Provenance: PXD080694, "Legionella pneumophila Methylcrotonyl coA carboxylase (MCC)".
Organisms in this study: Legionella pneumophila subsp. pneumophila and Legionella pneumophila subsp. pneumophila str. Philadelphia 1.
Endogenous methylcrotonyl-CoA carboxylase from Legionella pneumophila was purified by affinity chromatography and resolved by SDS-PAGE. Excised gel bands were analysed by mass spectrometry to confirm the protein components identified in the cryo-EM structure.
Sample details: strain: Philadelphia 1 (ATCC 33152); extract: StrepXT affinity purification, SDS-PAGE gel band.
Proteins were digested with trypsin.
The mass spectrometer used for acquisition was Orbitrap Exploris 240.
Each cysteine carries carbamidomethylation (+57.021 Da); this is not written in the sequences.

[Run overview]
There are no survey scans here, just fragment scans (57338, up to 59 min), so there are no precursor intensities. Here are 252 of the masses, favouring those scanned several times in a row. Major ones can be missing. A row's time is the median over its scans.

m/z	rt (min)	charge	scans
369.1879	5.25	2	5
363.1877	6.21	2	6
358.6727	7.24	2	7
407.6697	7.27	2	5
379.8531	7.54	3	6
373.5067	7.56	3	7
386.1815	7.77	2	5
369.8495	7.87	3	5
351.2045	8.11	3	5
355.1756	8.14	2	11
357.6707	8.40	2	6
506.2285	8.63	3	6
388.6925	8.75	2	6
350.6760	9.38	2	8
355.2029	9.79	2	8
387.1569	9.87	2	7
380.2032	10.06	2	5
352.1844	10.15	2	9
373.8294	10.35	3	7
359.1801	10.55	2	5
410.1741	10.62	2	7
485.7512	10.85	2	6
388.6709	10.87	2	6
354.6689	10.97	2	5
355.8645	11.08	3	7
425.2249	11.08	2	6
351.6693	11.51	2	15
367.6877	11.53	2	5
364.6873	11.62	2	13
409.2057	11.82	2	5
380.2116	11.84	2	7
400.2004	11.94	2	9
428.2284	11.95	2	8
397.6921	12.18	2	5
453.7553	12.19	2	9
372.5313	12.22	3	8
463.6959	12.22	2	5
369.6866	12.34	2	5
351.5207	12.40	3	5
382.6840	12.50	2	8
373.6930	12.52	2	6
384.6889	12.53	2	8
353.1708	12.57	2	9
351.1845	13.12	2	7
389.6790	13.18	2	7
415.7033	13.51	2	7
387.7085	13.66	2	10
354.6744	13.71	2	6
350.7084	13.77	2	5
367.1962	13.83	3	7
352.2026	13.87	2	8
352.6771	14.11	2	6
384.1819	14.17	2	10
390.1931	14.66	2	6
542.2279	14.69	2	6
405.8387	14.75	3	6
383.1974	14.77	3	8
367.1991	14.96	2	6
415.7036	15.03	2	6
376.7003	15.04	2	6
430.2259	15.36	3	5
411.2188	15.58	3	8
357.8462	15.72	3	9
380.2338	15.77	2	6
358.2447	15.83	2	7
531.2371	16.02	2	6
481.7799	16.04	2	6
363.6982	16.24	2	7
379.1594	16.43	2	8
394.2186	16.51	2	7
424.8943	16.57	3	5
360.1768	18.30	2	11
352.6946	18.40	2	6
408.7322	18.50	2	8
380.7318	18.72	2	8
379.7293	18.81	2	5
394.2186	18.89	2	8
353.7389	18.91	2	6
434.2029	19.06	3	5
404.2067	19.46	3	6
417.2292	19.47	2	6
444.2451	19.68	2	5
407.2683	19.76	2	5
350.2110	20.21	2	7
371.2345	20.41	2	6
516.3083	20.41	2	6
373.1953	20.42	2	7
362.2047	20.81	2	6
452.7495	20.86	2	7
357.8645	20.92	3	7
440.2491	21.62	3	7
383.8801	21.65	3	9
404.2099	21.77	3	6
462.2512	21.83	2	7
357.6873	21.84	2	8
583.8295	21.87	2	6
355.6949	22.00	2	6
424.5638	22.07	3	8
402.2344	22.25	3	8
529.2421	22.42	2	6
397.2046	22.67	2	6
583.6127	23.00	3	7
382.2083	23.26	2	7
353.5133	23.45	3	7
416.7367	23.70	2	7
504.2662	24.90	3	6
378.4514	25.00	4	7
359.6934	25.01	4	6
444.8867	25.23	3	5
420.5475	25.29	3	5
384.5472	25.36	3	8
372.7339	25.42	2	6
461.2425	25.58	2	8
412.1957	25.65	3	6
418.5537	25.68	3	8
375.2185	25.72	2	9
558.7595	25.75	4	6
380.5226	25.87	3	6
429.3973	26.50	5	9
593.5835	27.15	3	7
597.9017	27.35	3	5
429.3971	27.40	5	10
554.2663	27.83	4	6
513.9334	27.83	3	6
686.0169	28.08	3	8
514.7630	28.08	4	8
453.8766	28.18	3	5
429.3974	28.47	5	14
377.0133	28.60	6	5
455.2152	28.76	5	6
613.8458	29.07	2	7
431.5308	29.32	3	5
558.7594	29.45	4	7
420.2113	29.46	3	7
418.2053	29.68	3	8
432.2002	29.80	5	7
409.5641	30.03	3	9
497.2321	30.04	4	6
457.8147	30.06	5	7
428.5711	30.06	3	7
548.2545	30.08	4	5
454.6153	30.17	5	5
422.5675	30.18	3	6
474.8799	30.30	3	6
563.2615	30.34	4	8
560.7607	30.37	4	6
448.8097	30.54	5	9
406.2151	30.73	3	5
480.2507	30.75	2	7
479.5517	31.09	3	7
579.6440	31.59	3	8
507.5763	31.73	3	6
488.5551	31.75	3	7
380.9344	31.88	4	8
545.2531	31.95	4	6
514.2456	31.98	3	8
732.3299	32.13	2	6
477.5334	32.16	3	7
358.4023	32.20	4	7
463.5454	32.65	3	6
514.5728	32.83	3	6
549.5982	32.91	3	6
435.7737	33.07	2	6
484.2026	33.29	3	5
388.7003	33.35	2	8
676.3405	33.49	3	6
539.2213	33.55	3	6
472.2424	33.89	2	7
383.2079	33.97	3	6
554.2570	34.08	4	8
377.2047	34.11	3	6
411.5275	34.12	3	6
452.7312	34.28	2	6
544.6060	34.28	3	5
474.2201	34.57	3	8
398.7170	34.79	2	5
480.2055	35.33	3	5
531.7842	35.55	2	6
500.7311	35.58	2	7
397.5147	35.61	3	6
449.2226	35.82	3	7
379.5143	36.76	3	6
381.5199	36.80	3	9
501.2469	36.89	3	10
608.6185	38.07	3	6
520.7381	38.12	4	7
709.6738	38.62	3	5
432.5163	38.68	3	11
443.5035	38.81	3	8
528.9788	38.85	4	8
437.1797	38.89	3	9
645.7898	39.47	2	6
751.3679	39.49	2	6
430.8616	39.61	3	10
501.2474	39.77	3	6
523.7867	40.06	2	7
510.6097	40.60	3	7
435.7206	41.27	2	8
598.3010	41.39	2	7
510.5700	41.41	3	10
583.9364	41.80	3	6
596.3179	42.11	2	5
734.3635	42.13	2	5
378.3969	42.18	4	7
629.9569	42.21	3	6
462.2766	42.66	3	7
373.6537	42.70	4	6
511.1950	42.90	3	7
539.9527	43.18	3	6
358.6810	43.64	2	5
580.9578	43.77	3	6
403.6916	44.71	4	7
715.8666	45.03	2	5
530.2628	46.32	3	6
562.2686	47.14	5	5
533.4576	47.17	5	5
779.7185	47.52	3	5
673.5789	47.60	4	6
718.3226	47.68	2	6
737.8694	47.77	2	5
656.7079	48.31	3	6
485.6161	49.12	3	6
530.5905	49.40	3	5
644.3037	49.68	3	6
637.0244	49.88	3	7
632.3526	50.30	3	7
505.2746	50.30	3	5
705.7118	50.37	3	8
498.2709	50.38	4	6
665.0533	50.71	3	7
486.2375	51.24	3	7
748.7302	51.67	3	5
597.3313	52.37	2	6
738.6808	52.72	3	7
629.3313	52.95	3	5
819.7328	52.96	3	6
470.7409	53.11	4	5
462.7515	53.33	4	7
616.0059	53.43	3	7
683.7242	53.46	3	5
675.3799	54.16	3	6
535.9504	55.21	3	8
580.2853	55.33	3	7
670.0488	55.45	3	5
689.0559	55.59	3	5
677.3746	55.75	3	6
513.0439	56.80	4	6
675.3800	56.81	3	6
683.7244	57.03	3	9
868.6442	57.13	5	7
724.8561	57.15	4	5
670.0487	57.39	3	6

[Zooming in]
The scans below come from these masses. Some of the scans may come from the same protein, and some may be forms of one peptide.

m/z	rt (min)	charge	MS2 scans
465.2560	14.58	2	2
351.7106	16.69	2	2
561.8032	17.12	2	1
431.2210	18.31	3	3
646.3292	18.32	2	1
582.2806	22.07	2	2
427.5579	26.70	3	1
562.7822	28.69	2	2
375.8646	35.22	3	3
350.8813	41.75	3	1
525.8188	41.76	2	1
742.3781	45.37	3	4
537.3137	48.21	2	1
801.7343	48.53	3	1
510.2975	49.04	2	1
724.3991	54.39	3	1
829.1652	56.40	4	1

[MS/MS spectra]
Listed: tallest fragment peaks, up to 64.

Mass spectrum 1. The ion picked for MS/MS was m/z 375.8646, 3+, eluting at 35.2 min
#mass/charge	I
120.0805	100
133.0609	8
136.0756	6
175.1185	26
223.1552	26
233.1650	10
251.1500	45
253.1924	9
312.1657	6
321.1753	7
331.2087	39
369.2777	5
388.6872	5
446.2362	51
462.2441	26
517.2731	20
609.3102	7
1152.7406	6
Peak annotations: 175.1185 (y(1)) | 331.2087 (y(3)) | 446.2362 (y(4)) | 517.2731 (y(5)) | 251.1500 (b(2)) | 462.2441 (b(4)) | 609.3102 (b(5)) | 223.1552 (a(2)) | 120.0805 (imm(F))
Ranked matches:
1. HLPNFADGVR | 99%

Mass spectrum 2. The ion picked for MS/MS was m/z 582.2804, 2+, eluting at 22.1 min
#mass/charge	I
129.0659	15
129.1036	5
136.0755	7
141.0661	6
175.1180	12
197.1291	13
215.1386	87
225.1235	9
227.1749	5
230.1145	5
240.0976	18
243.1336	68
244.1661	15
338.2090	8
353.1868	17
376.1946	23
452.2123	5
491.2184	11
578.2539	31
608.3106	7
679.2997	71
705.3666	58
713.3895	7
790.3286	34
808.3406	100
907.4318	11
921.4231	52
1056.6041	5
Peak annotations: 175.1180 (y(1)) | 376.1946 (y(3)) | 491.2184 (y(4)) | 578.2539 (y(5)) | 679.2997 (y(6)) | 808.3406 (y(7)) | 921.4231 (y(8)) | 243.1336 (b(2)) | 790.3286 (y(7)-H2O) | 452.2123 (y(8)-H2O++) | 225.1235 (b(2)-H2O) | 338.2090 (b(3)-H2O) | 215.1386 (a(2)) | 227.1749 (int LI)
Ranked matches:
1. ELIETSDSNR | 99%

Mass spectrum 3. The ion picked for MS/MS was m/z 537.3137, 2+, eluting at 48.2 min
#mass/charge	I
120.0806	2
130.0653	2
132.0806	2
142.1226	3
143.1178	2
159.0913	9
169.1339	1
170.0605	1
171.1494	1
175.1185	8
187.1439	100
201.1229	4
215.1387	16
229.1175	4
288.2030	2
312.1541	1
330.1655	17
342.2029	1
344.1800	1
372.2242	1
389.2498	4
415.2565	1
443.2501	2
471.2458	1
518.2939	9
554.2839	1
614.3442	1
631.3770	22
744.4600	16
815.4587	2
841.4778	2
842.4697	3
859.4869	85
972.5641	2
Peak annotations: 175.1185 (y(1)) | 288.2030 (y(2)) | 389.2498 (y(3)) | 518.2939 (y(4)) | 631.3770 (y(5)) | 744.4600 (y(6)) | 859.4869 (y(7)) | 972.5641 (y(8)) | 215.1387 (b(2)) | 330.1655 (b(3)) | 443.2501 (b(4)) | 372.2242 (y(3)-NH3) | 614.3442 (y(5)-NH3) | 841.4778 (y(7)-H2O) | 312.1541 (b(3)-H2O) | 187.1439 (a(2)) | 415.2565 (a(4)) | 201.1229 (int ID-CO) | 229.1175 (int ID) | 342.2029 (int IDI) | 344.1800 (int LET) | 471.2458 (int DILE)
Ranked matches:
1. TIDILETIR | 99%

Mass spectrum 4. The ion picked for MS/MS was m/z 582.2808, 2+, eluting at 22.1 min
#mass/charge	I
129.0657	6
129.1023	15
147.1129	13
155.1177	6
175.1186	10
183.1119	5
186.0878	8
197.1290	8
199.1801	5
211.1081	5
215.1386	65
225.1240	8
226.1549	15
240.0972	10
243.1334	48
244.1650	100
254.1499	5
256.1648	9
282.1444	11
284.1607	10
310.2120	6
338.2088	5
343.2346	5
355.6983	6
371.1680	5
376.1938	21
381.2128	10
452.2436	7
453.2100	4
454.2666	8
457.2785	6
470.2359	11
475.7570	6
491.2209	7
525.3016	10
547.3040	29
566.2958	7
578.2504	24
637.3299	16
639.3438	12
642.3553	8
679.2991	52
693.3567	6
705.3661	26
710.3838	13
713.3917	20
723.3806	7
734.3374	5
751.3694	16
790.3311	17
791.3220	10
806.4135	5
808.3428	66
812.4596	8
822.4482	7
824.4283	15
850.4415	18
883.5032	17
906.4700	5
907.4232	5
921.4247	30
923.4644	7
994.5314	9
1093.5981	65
Same precursor as scan 2 and at about the same time. Shared peaks include that scan's b(2), y(1), y(3), y(4), y(5), y(6), y(7) and y(8).
Peak annotations: 175.1186 (y(1)) | 376.1938 (y(3)) | 491.2209 (y(4)) | 578.2504 (y(5)) | 679.2991 (y(6)) | 808.3428 (y(7)) | 921.4247 (y(8)) | 243.1334 (b(2)) | 790.3311 (y(7)-H2O) | 791.3220 (y(7)-NH3) | 225.1240 (b(2)-H2O) | 338.2088 (b(3)-H2O) | 215.1386 (a(2))
Ranked matches:
1. ELIETSDSNR | 99%

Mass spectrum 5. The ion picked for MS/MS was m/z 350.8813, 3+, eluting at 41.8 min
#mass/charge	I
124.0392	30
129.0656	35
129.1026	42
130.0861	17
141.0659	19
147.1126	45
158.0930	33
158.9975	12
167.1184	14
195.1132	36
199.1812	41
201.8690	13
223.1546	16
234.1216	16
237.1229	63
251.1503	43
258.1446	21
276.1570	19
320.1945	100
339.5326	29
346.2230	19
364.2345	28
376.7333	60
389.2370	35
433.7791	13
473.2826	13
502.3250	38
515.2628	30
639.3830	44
Peak annotations: 147.1126 (y(1)) | 276.1570 (y(2)) | 389.2370 (y(3)) | 502.3250 (y(4)) | 639.3830 (y(5)) | 320.1945 (y(5)++) | 376.7333 (y(6)++) | 129.1026 (y(1)-H2O) | 130.0861 (y(1)-NH3) | 258.1446 (y(2)-H2O) | 158.0930 (a(2)) | 223.1546 (int IH-CO) | 251.1503 (int IH) | 364.2345 (int LIH)
Ranked matches:
1. NALIHILEK | 99%

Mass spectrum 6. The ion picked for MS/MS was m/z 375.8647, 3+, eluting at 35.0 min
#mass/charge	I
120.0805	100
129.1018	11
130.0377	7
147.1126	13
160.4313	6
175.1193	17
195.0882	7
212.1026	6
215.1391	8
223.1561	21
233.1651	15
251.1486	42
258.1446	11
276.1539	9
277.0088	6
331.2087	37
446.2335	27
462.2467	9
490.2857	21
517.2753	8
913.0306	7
The same precursor as scan 1 and at about the same time. Shared peaks include scan 1's b(2), b(4), y(1), y(3), y(4) and y(5).
Peak annotations: 175.1193 (y(1)) | 331.2087 (y(3)) | 446.2335 (y(4)) | 517.2753 (y(5)) | 251.1486 (b(2)) | 462.2467 (b(4)) | 223.1561 (a(2)) | 212.1026 (int PN) | 120.0805 (imm(F))
Ranked matches:
1. HLPNFADGVR | 99%

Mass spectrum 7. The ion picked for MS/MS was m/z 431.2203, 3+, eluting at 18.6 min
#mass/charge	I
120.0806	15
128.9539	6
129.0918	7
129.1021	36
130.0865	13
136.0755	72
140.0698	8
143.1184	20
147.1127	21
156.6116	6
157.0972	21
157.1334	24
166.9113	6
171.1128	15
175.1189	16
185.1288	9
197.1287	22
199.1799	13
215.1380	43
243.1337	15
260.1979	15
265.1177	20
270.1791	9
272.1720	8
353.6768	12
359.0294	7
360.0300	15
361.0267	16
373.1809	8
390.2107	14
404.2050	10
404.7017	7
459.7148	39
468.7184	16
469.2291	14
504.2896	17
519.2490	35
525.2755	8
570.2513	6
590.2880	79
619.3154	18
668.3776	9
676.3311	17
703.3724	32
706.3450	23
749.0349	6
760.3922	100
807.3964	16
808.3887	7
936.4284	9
Against scan 4, the neutral mass is about 128.09 Da heavier. Shared peaks include scan 4's b(2). Moved by the same mass: scan 4's y(3) to 504.2896 (y(4) here), y(4) to 619.3154 (y(5) here), y(5) to 706.3450 (y(6) here), y(6) to 807.3964 (y(7) here), y(7) to 936.4284 (y(8) here).
Peak annotations: 147.1127 (y(1)) | 504.2896 (y(4)) | 619.3154 (y(5)) | 706.3450 (y(6)) | 353.6768 (y(6)++) | 807.3964 (y(7)) | 404.2050 (y(7)++) | 936.4284 (y(8)) | 468.7184 (y(8)++) | 243.1337 (b(2)) | 129.1021 (y(1)-H2O) | 130.0865 (y(1)-NH3) | 459.7148 (y(8)-H2O++) | 215.1380 (a(2))
Ranked matches:
1. ELIETSDSNRK | 99%

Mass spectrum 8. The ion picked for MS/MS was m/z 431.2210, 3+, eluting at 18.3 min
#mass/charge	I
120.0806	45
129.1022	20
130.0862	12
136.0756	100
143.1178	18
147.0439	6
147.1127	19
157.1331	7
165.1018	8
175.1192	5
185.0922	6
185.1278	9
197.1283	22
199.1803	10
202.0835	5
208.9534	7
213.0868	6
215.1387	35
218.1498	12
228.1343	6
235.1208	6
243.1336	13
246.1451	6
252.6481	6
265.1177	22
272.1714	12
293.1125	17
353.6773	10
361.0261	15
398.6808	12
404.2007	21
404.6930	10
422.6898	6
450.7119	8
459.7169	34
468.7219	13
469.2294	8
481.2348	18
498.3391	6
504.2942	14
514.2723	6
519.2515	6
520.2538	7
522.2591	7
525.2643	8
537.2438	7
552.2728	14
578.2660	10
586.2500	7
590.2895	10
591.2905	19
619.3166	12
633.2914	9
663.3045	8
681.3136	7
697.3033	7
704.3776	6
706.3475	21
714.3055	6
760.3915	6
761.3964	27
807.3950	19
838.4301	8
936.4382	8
The same precursor as scan 7 and at about the same time. Shared peaks include scan 7's y(1), y(5), y(6), y(6)++, y(7), y(7)++, y(8) and y(8)++.
Peak annotations: 147.1127 (y(1)) | 252.6481 (y(4)++) | 619.3166 (y(5)) | 706.3475 (y(6)) | 353.6773 (y(6)++) | 807.3950 (y(7)) | 404.2007 (y(7)++) | 936.4382 (y(8)) | 468.7219 (y(8)++) | 525.2643 (y(9)++) | 243.1336 (b(2)) | 129.1022 (y(1)-H2O) | 130.0862 (y(1)-NH3) | 459.7169 (y(8)-H2O++) | 215.1387 (a(2))
Ranked matches:
1. ELIETSDSNRK | 99%

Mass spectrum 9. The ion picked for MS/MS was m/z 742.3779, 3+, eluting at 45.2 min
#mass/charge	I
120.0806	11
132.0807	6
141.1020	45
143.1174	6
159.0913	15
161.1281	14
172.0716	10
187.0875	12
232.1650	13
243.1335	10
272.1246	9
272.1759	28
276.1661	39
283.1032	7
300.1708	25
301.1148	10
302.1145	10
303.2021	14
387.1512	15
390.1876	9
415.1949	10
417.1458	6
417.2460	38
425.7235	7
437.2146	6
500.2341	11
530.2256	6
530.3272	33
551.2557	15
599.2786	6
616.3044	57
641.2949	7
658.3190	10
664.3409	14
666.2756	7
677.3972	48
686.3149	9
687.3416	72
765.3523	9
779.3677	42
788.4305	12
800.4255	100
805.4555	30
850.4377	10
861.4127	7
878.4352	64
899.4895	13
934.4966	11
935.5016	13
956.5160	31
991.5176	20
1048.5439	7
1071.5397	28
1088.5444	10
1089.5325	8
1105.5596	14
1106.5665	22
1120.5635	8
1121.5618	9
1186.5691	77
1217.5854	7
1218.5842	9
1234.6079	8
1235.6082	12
Peak annotations: -
Ranked matches: no reliable match
A peptide near this m/z would explain some peaks: LWDDGVIAPQDTR/2 at m/z 743.37, with 276.1661 (y(2)) | 300.1708 (b(2)) | 415.1949 (b(3)) | 530.2256 (b(4)) | 616.3044 (y(5)) | 686.3149 (b(6)) | 687.3416 (y(6)) | 800.4255 (y(7)) | 899.4895 (y(8)) | 956.5160 (y(9)) | 1071.5397 (y(10)) | 1186.5691 (y(11))

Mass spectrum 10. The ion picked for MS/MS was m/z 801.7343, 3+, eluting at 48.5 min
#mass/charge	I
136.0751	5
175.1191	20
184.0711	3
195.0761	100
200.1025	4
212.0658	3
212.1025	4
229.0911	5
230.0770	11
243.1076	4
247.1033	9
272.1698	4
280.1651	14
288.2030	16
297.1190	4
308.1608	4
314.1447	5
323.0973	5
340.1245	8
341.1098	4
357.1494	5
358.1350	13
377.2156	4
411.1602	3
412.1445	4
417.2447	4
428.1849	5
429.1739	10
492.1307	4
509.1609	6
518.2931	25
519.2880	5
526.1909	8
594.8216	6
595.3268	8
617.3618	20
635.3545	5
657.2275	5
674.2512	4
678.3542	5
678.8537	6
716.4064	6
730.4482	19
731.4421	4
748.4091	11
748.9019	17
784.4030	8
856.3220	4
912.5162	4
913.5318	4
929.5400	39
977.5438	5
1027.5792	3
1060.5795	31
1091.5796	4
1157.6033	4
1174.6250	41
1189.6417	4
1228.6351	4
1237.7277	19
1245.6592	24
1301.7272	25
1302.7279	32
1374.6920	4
Peak annotations: -
Ranked matches: no reliable match

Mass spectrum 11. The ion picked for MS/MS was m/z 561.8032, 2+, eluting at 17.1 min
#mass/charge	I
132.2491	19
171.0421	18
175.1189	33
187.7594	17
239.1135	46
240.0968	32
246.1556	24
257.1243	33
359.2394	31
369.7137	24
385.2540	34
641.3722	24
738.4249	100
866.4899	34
Peak annotations: 175.1189 (y(1)) | 385.2540 (y(3)) | 641.3722 (y(5)) | 738.4249 (y(6)) | 369.7137 (y(6)++) | 866.4899 (y(7)) | 257.1243 (b(2)) | 239.1135 (b(2)-H2O) | 240.0968 (b(2)-NH3)
Ranked matches:
1. QQQPQQPLR | 99%

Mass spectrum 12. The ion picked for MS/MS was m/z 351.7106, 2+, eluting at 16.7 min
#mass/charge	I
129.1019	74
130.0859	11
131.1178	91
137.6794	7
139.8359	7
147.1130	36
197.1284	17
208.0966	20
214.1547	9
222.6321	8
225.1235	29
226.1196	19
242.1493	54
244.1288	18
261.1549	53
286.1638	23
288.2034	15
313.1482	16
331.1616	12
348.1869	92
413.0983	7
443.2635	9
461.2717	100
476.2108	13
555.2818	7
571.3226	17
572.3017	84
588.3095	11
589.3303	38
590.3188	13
Peak annotations: 147.1130 (y(1)) | 261.1549 (y(3)) | 348.1869 (y(4)) | 461.2717 (y(5)) | 242.1493 (b(3)) | 129.1019 (y(1)-H2O) | 130.0859 (y(1)-NH3) | 244.1288 (y(3)-NH3) | 331.1616 (y(4)-NH3) | 443.2635 (y(5)-H2O) | 214.1547 (a(3))
Ranked matches:
1. GAIISGGK | 98%

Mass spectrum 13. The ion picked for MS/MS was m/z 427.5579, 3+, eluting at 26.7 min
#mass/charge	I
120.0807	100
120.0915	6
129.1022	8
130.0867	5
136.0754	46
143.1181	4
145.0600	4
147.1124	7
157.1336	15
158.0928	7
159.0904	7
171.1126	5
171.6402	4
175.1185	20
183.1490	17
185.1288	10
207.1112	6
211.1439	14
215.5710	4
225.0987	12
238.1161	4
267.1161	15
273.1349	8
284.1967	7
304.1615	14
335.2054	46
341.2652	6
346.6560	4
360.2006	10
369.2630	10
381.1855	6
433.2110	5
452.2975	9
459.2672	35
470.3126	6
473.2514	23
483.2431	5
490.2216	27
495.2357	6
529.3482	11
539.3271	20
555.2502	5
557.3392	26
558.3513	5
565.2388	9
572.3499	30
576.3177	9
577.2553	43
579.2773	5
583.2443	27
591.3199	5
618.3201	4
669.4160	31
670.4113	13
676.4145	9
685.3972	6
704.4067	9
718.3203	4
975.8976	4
Peak annotations: 175.1185 (y(1)) | 304.1615 (y(2)) | 490.2216 (y(4)) | 577.2553 (y(5)) | 369.2630 (b(3)) | 470.3126 (b(4)) | 557.3392 (b(5)) | 704.4067 (b(6)) | 158.0928 (y(1)-NH3) | 452.2975 (b(4)-H2O) | 539.3271 (b(5)-H2O) | 341.2652 (a(3)) | 529.3482 (a(5)) | 676.4145 (a(6)) | 120.0807 (imm(F))
Ranked matches:
1. RLVTSFSGEER | 99%

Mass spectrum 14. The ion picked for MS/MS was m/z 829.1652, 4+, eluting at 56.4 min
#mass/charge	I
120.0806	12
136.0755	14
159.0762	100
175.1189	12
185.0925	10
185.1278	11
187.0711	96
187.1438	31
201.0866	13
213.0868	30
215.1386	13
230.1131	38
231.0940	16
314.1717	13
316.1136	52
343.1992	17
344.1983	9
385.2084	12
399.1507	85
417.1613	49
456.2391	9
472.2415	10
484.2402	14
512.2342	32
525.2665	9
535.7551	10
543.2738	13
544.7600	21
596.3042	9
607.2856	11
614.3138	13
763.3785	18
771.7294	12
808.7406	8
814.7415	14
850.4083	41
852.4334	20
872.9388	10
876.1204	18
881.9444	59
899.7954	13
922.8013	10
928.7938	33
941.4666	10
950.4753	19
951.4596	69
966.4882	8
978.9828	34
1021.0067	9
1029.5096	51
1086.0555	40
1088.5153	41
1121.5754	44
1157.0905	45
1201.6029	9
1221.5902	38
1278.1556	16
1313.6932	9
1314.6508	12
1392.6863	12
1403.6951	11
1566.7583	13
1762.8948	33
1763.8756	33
Peak annotations: 175.1189 (y(1)) | 607.2856 (y(5)) | 763.3785 (y(7)) | 850.4083 (y(8)) | 951.4596 (y(9)) | 1088.5153 (y(10)) | 544.7600 (y(10)++) | 1201.6029 (y(11)) | 1403.6951 (y(13)) | 1566.7583 (y(14)) | 1762.8948 (y(16)) | 881.9444 (y(16)++) | 950.4753 (y(17)++) | 978.9828 (y(18)++) | 1029.5096 (y(19)++) | 1086.0555 (y(20)++) | 1121.5754 (y(21)++) | 1157.0905 (y(22)++) | 771.7294 (y(22)+++) | 1221.5902 (y(23)++) | 814.7415 (y(23)+++) | 1278.1556 (y(24)++) | 852.4334 (y(24)+++) | 876.1204 (y(25)+++) | 899.7954 (y(26)+++) | 1392.6863 (y(27)++) | 928.7938 (y(27)+++) | 966.4882 (y(28)+++) | 187.0711 (b(2)) | 316.1136 (b(3)) | 417.1613 (b(4)) | 535.7551 (y(10)-H2O++) | 872.9388 (y(16)-H2O++) | 941.4666 (y(17)-H2O++) | 1021.0067 (y(19)-NH3++) | 399.1507 (b(4)-H2O) | 512.2342 (b(5)-H2O) | 159.0762 (a(2)) | 185.1278 (int AL) | 187.1438 (int TI-CO) | 201.0866 (int AE) | 215.1386 (int TI) | 230.1131 (int SAA) | 314.1717 (int ALE) | 343.1992 (int ISAA) | 385.2084 (int AALE) | 136.0755 (imm(Y))
Ranked matches:
1. DAETISAALEAALTGHPVYTTLHTSGVAETMR | 99%

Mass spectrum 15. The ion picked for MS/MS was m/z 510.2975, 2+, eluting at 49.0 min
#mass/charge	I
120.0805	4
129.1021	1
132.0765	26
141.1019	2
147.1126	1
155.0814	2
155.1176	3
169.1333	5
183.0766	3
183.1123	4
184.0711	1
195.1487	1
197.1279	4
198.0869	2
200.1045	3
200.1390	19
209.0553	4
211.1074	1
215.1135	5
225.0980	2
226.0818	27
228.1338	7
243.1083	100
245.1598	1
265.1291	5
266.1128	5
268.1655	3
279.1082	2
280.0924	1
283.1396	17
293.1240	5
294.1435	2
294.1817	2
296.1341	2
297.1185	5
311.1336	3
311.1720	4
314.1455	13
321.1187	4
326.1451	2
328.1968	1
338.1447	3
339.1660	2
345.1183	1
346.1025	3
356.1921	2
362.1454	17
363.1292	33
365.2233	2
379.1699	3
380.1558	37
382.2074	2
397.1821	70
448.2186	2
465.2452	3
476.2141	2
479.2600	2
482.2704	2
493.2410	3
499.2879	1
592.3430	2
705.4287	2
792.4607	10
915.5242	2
Peak annotations: 147.1126 (y(1)) | 294.1817 (y(2)) | 479.2600 (y(4)) | 592.3430 (y(5)) | 705.4287 (y(6)) | 792.4607 (y(7)) | 228.1338 (b(2)) | 129.1021 (y(1)-H2O) | 211.1074 (b(2)-NH3) | 200.1390 (a(2)) | 120.0805 (imm(F))
Ranked matches:
1. NISLLNAFK | 90%

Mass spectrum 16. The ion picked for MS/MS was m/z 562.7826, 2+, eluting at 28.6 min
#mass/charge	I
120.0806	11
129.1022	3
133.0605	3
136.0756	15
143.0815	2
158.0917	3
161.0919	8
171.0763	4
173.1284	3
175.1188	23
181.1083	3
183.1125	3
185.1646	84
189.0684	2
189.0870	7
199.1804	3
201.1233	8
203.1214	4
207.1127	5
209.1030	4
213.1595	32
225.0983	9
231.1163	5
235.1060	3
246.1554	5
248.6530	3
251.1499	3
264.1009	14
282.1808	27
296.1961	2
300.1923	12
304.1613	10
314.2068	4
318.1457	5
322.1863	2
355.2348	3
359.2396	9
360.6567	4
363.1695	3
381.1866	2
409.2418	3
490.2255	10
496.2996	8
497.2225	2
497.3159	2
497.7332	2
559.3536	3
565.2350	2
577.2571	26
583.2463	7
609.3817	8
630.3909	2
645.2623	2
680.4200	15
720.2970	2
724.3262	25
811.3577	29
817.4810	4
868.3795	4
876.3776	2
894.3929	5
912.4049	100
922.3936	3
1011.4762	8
Relative to scan 13, this peptide measures about 156.10 Da lighter. Recurring here: that scan's y(1), y(2), y(4) and y(5). Moved by the same mass: scan 13's b(3) to 213.1595 (b(2) here), b(4) to 314.2068 (b(3) here).
Peak annotations: 175.1188 (y(1)) | 304.1613 (y(2)) | 490.2255 (y(4)) | 577.2571 (y(5)) | 724.3262 (y(6)) | 811.3577 (y(7)) | 912.4049 (y(8)) | 1011.4762 (y(9)) | 213.1595 (b(2)) | 314.2068 (b(3)) | 158.0917 (y(1)-NH3) | 894.3929 (y(8)-H2O) | 296.1961 (b(3)-H2O) | 185.1646 (a(2)) | 161.0919 (int TS-CO) | 171.0763 (int TS-H2O) | 173.1284 (int VT-CO) | 183.1125 (int VT-H2O) | 189.0870 (int TS) | 201.1233 (int VT) | 207.1127 (int SF-CO) | 235.1060 (int SF) | 120.0806 (imm(F))
Ranked matches:
1. LVTSFSGEER | 99%

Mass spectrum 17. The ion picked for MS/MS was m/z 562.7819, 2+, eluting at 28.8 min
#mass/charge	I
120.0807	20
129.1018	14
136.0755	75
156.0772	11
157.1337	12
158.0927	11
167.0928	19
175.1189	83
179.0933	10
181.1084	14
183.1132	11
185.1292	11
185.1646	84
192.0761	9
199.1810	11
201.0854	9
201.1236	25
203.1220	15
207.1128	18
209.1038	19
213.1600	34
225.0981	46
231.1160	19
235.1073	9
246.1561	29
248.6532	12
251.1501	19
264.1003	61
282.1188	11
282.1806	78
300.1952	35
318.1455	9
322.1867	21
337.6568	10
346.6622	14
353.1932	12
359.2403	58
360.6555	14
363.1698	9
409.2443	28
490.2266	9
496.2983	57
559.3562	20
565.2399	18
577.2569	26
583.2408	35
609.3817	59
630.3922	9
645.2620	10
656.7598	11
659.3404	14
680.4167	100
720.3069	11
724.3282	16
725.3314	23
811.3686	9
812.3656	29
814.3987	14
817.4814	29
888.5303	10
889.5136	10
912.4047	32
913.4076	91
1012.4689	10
Same precursor as scan 16 and at about the same time. Shared peaks include scan 16's b(2), y(1), y(4), y(5), y(6), y(7) and y(8).
Peak annotations: 175.1189 (y(1)) | 490.2266 (y(4)) | 577.2569 (y(5)) | 724.3282 (y(6)) | 811.3686 (y(7)) | 912.4047 (y(8)) | 213.1600 (b(2)) | 158.0927 (y(1)-NH3) | 185.1646 (a(2)) | 120.0807 (imm(F))
Ranked matches:
1. LVTSFSGEER | 99%

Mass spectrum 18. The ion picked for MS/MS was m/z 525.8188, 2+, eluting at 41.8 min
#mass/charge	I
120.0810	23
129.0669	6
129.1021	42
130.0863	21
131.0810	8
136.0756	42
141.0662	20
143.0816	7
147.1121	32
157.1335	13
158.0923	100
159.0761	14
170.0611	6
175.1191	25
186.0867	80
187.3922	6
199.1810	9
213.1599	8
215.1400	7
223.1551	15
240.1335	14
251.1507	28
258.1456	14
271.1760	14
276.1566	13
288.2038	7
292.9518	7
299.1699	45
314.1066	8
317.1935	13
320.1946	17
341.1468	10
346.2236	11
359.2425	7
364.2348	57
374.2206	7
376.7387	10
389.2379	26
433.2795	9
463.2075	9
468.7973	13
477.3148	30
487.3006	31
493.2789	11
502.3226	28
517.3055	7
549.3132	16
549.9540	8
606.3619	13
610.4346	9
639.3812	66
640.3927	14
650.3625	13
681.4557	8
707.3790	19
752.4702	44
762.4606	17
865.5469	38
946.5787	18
The same neutral mass as scan 5, at another charge and at about the same time. The peaks in common include scan 5's y(1), y(2), y(3), y(4), y(5), y(5)++ and y(6)++.
Peak annotations: 147.1121 (y(1)) | 276.1566 (y(2)) | 389.2379 (y(3)) | 502.3226 (y(4)) | 639.3812 (y(5)) | 320.1946 (y(5)++) | 752.4702 (y(6)) | 376.7387 (y(6)++) | 865.5469 (y(7)) | 433.2795 (y(7)++) | 468.7973 (y(8)++) | 186.0867 (b(2)) | 299.1699 (b(3)) | 549.3132 (b(5)) | 129.1021 (y(1)-H2O) | 130.0863 (y(1)-NH3) | 258.1456 (y(2)-H2O) | 158.0923 (a(2)) | 271.1760 (a(3)) | 517.3055 (p-NH3++) | 223.1551 (int IH-CO) | 251.1507 (int IH) | 364.2348 (int LIH) | 477.3148 (int LIHI) | 493.2789 (int HILE)
Ranked matches:
1. NALIHILEK | 99%

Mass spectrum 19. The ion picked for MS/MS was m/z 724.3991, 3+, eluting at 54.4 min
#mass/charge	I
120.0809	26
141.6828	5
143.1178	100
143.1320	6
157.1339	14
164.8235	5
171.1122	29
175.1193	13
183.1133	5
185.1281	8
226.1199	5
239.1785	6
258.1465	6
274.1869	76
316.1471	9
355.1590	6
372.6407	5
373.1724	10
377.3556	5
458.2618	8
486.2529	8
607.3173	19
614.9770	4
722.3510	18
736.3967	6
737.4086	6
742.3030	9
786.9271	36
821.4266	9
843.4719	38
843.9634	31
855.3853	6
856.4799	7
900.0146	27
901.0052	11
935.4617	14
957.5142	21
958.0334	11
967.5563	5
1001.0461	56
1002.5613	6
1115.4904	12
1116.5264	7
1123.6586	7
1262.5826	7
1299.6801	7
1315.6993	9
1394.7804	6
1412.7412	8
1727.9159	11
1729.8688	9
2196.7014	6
Peak annotations: 175.1193 (y(1)) | 274.1869 (y(2)) | 607.3173 (y(5)) | 722.3510 (y(6)) | 821.4266 (y(7)) | 935.4617 (y(8)) | 1315.6993 (y(12)) | 736.3967 (y(13)++) | 786.9271 (y(14)++) | 843.4719 (y(15)++) | 900.0146 (y(16)++) | 957.5142 (y(17)++) | 1001.0461 (y(18)++) | 171.1122 (b(2)) | 258.1465 (b(3)) | 373.1724 (b(4)) | 486.2529 (b(5)) | 856.4799 (b(8)) | 1123.6586 (b(11)) | 355.1590 (b(4)-H2O) | 143.1178 (a(2)) | 458.2618 (a(5)) | 120.0809 (imm(F))
Ranked matches:
1. GISDLITRPGLINVDFADVR | 99%

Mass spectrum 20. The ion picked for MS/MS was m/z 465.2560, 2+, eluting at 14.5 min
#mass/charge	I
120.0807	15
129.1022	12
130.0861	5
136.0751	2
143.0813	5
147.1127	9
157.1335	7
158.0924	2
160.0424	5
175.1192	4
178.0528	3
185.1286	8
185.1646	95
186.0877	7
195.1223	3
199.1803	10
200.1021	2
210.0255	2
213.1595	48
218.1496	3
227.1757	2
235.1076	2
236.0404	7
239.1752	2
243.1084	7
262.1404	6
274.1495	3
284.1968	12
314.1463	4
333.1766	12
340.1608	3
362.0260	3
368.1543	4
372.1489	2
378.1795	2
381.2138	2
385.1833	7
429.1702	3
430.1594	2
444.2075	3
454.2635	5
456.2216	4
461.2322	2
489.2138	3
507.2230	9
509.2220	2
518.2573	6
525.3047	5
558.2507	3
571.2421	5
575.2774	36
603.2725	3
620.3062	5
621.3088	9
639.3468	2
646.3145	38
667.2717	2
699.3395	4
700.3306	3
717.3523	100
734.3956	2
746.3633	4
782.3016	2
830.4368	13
Peak annotations: 175.1192 (y(1)) | 646.3145 (y(5)) | 717.3523 (y(6)) | 830.4368 (y(7)) | 213.1595 (b(2)) | 284.1968 (b(3)) | 158.0924 (y(1)-NH3) | 699.3395 (y(6)-H2O) | 700.3306 (y(6)-NH3) | 381.2138 (b(4)-NH3) | 185.1646 (a(2)) | 157.1335 (int LA-CO) | 185.1286 (int LA) | 186.0877 (int AN)
Ranked matches:
1. VLANVET[+27.9949]R | 80%
2. other | 20%

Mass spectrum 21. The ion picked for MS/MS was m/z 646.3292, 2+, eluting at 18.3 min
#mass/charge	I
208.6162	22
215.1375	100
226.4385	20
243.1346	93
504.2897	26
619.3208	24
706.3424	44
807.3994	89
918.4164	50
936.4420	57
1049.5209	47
Same neutral mass as scan 8, at another charge and at about the same time. The peaks in common include that scan's b(2), y(5), y(6), y(7) and y(8).
Peak annotations: 504.2897 (y(4)) | 619.3208 (y(5)) | 706.3424 (y(6)) | 807.3994 (y(7)) | 936.4420 (y(8)) | 1049.5209 (y(9)) | 243.1346 (b(2)) | 215.1375 (a(2))
Ranked matches:
1. ELIETSDSNRK | 99%

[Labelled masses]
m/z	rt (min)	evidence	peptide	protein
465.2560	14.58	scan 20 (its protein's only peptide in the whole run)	VLANVET[+27.9949]R (uncertain)	Translocation and assembly module subunit TamA (Q5ZUJ2), if the peptide is right (rests on one peptide)
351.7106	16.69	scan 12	GAIISGGK	sucD
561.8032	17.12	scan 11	QQQPQQPLR	ftsZ
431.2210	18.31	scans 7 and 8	ELIETSDSNRK	dotB
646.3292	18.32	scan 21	ELIETSDSNRK	dotB
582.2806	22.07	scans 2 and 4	ELIETSDSNR	dotB
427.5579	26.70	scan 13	RLVTSFSGEER	dotB
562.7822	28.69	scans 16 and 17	LVTSFSGEER	dotB
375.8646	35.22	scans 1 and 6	HLPNFADGVR	dotB
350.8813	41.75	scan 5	NALIHILEK	Macrodomain effector MavL domain-containing protein (Q5ZSJ1)
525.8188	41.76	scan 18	NALIHILEK	Macrodomain effector MavL domain-containing protein (Q5ZSJ1)
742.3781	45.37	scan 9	not assigned	-
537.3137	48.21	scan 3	TIDILETIR	dotB
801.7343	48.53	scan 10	not assigned	-
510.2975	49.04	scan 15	NISLLNAFK	ftsZ
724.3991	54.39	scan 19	GISDLITRPGLINVDFADVR	ftsZ
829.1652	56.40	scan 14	DAETISAALEAALTGHPVYTTLHTSGVAETMR	dotB

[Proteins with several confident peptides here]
- Scans 1, 2, 3, 4, 6, 7, 8, 13, 14, 16, 17 and 21: 7 peptides of DotB (dotB, Q5ZS43). These scans cover residues 182-192, 222-231, 248-290 and 294-302 of its 387 residues.
- Scans 11, 15 and 19: 3 peptides of Cell division protein FtsZ (ftsZ, Q5ZSB0). These scans cover residues 178-186, 198-217 and 325-333 of its 398 residues.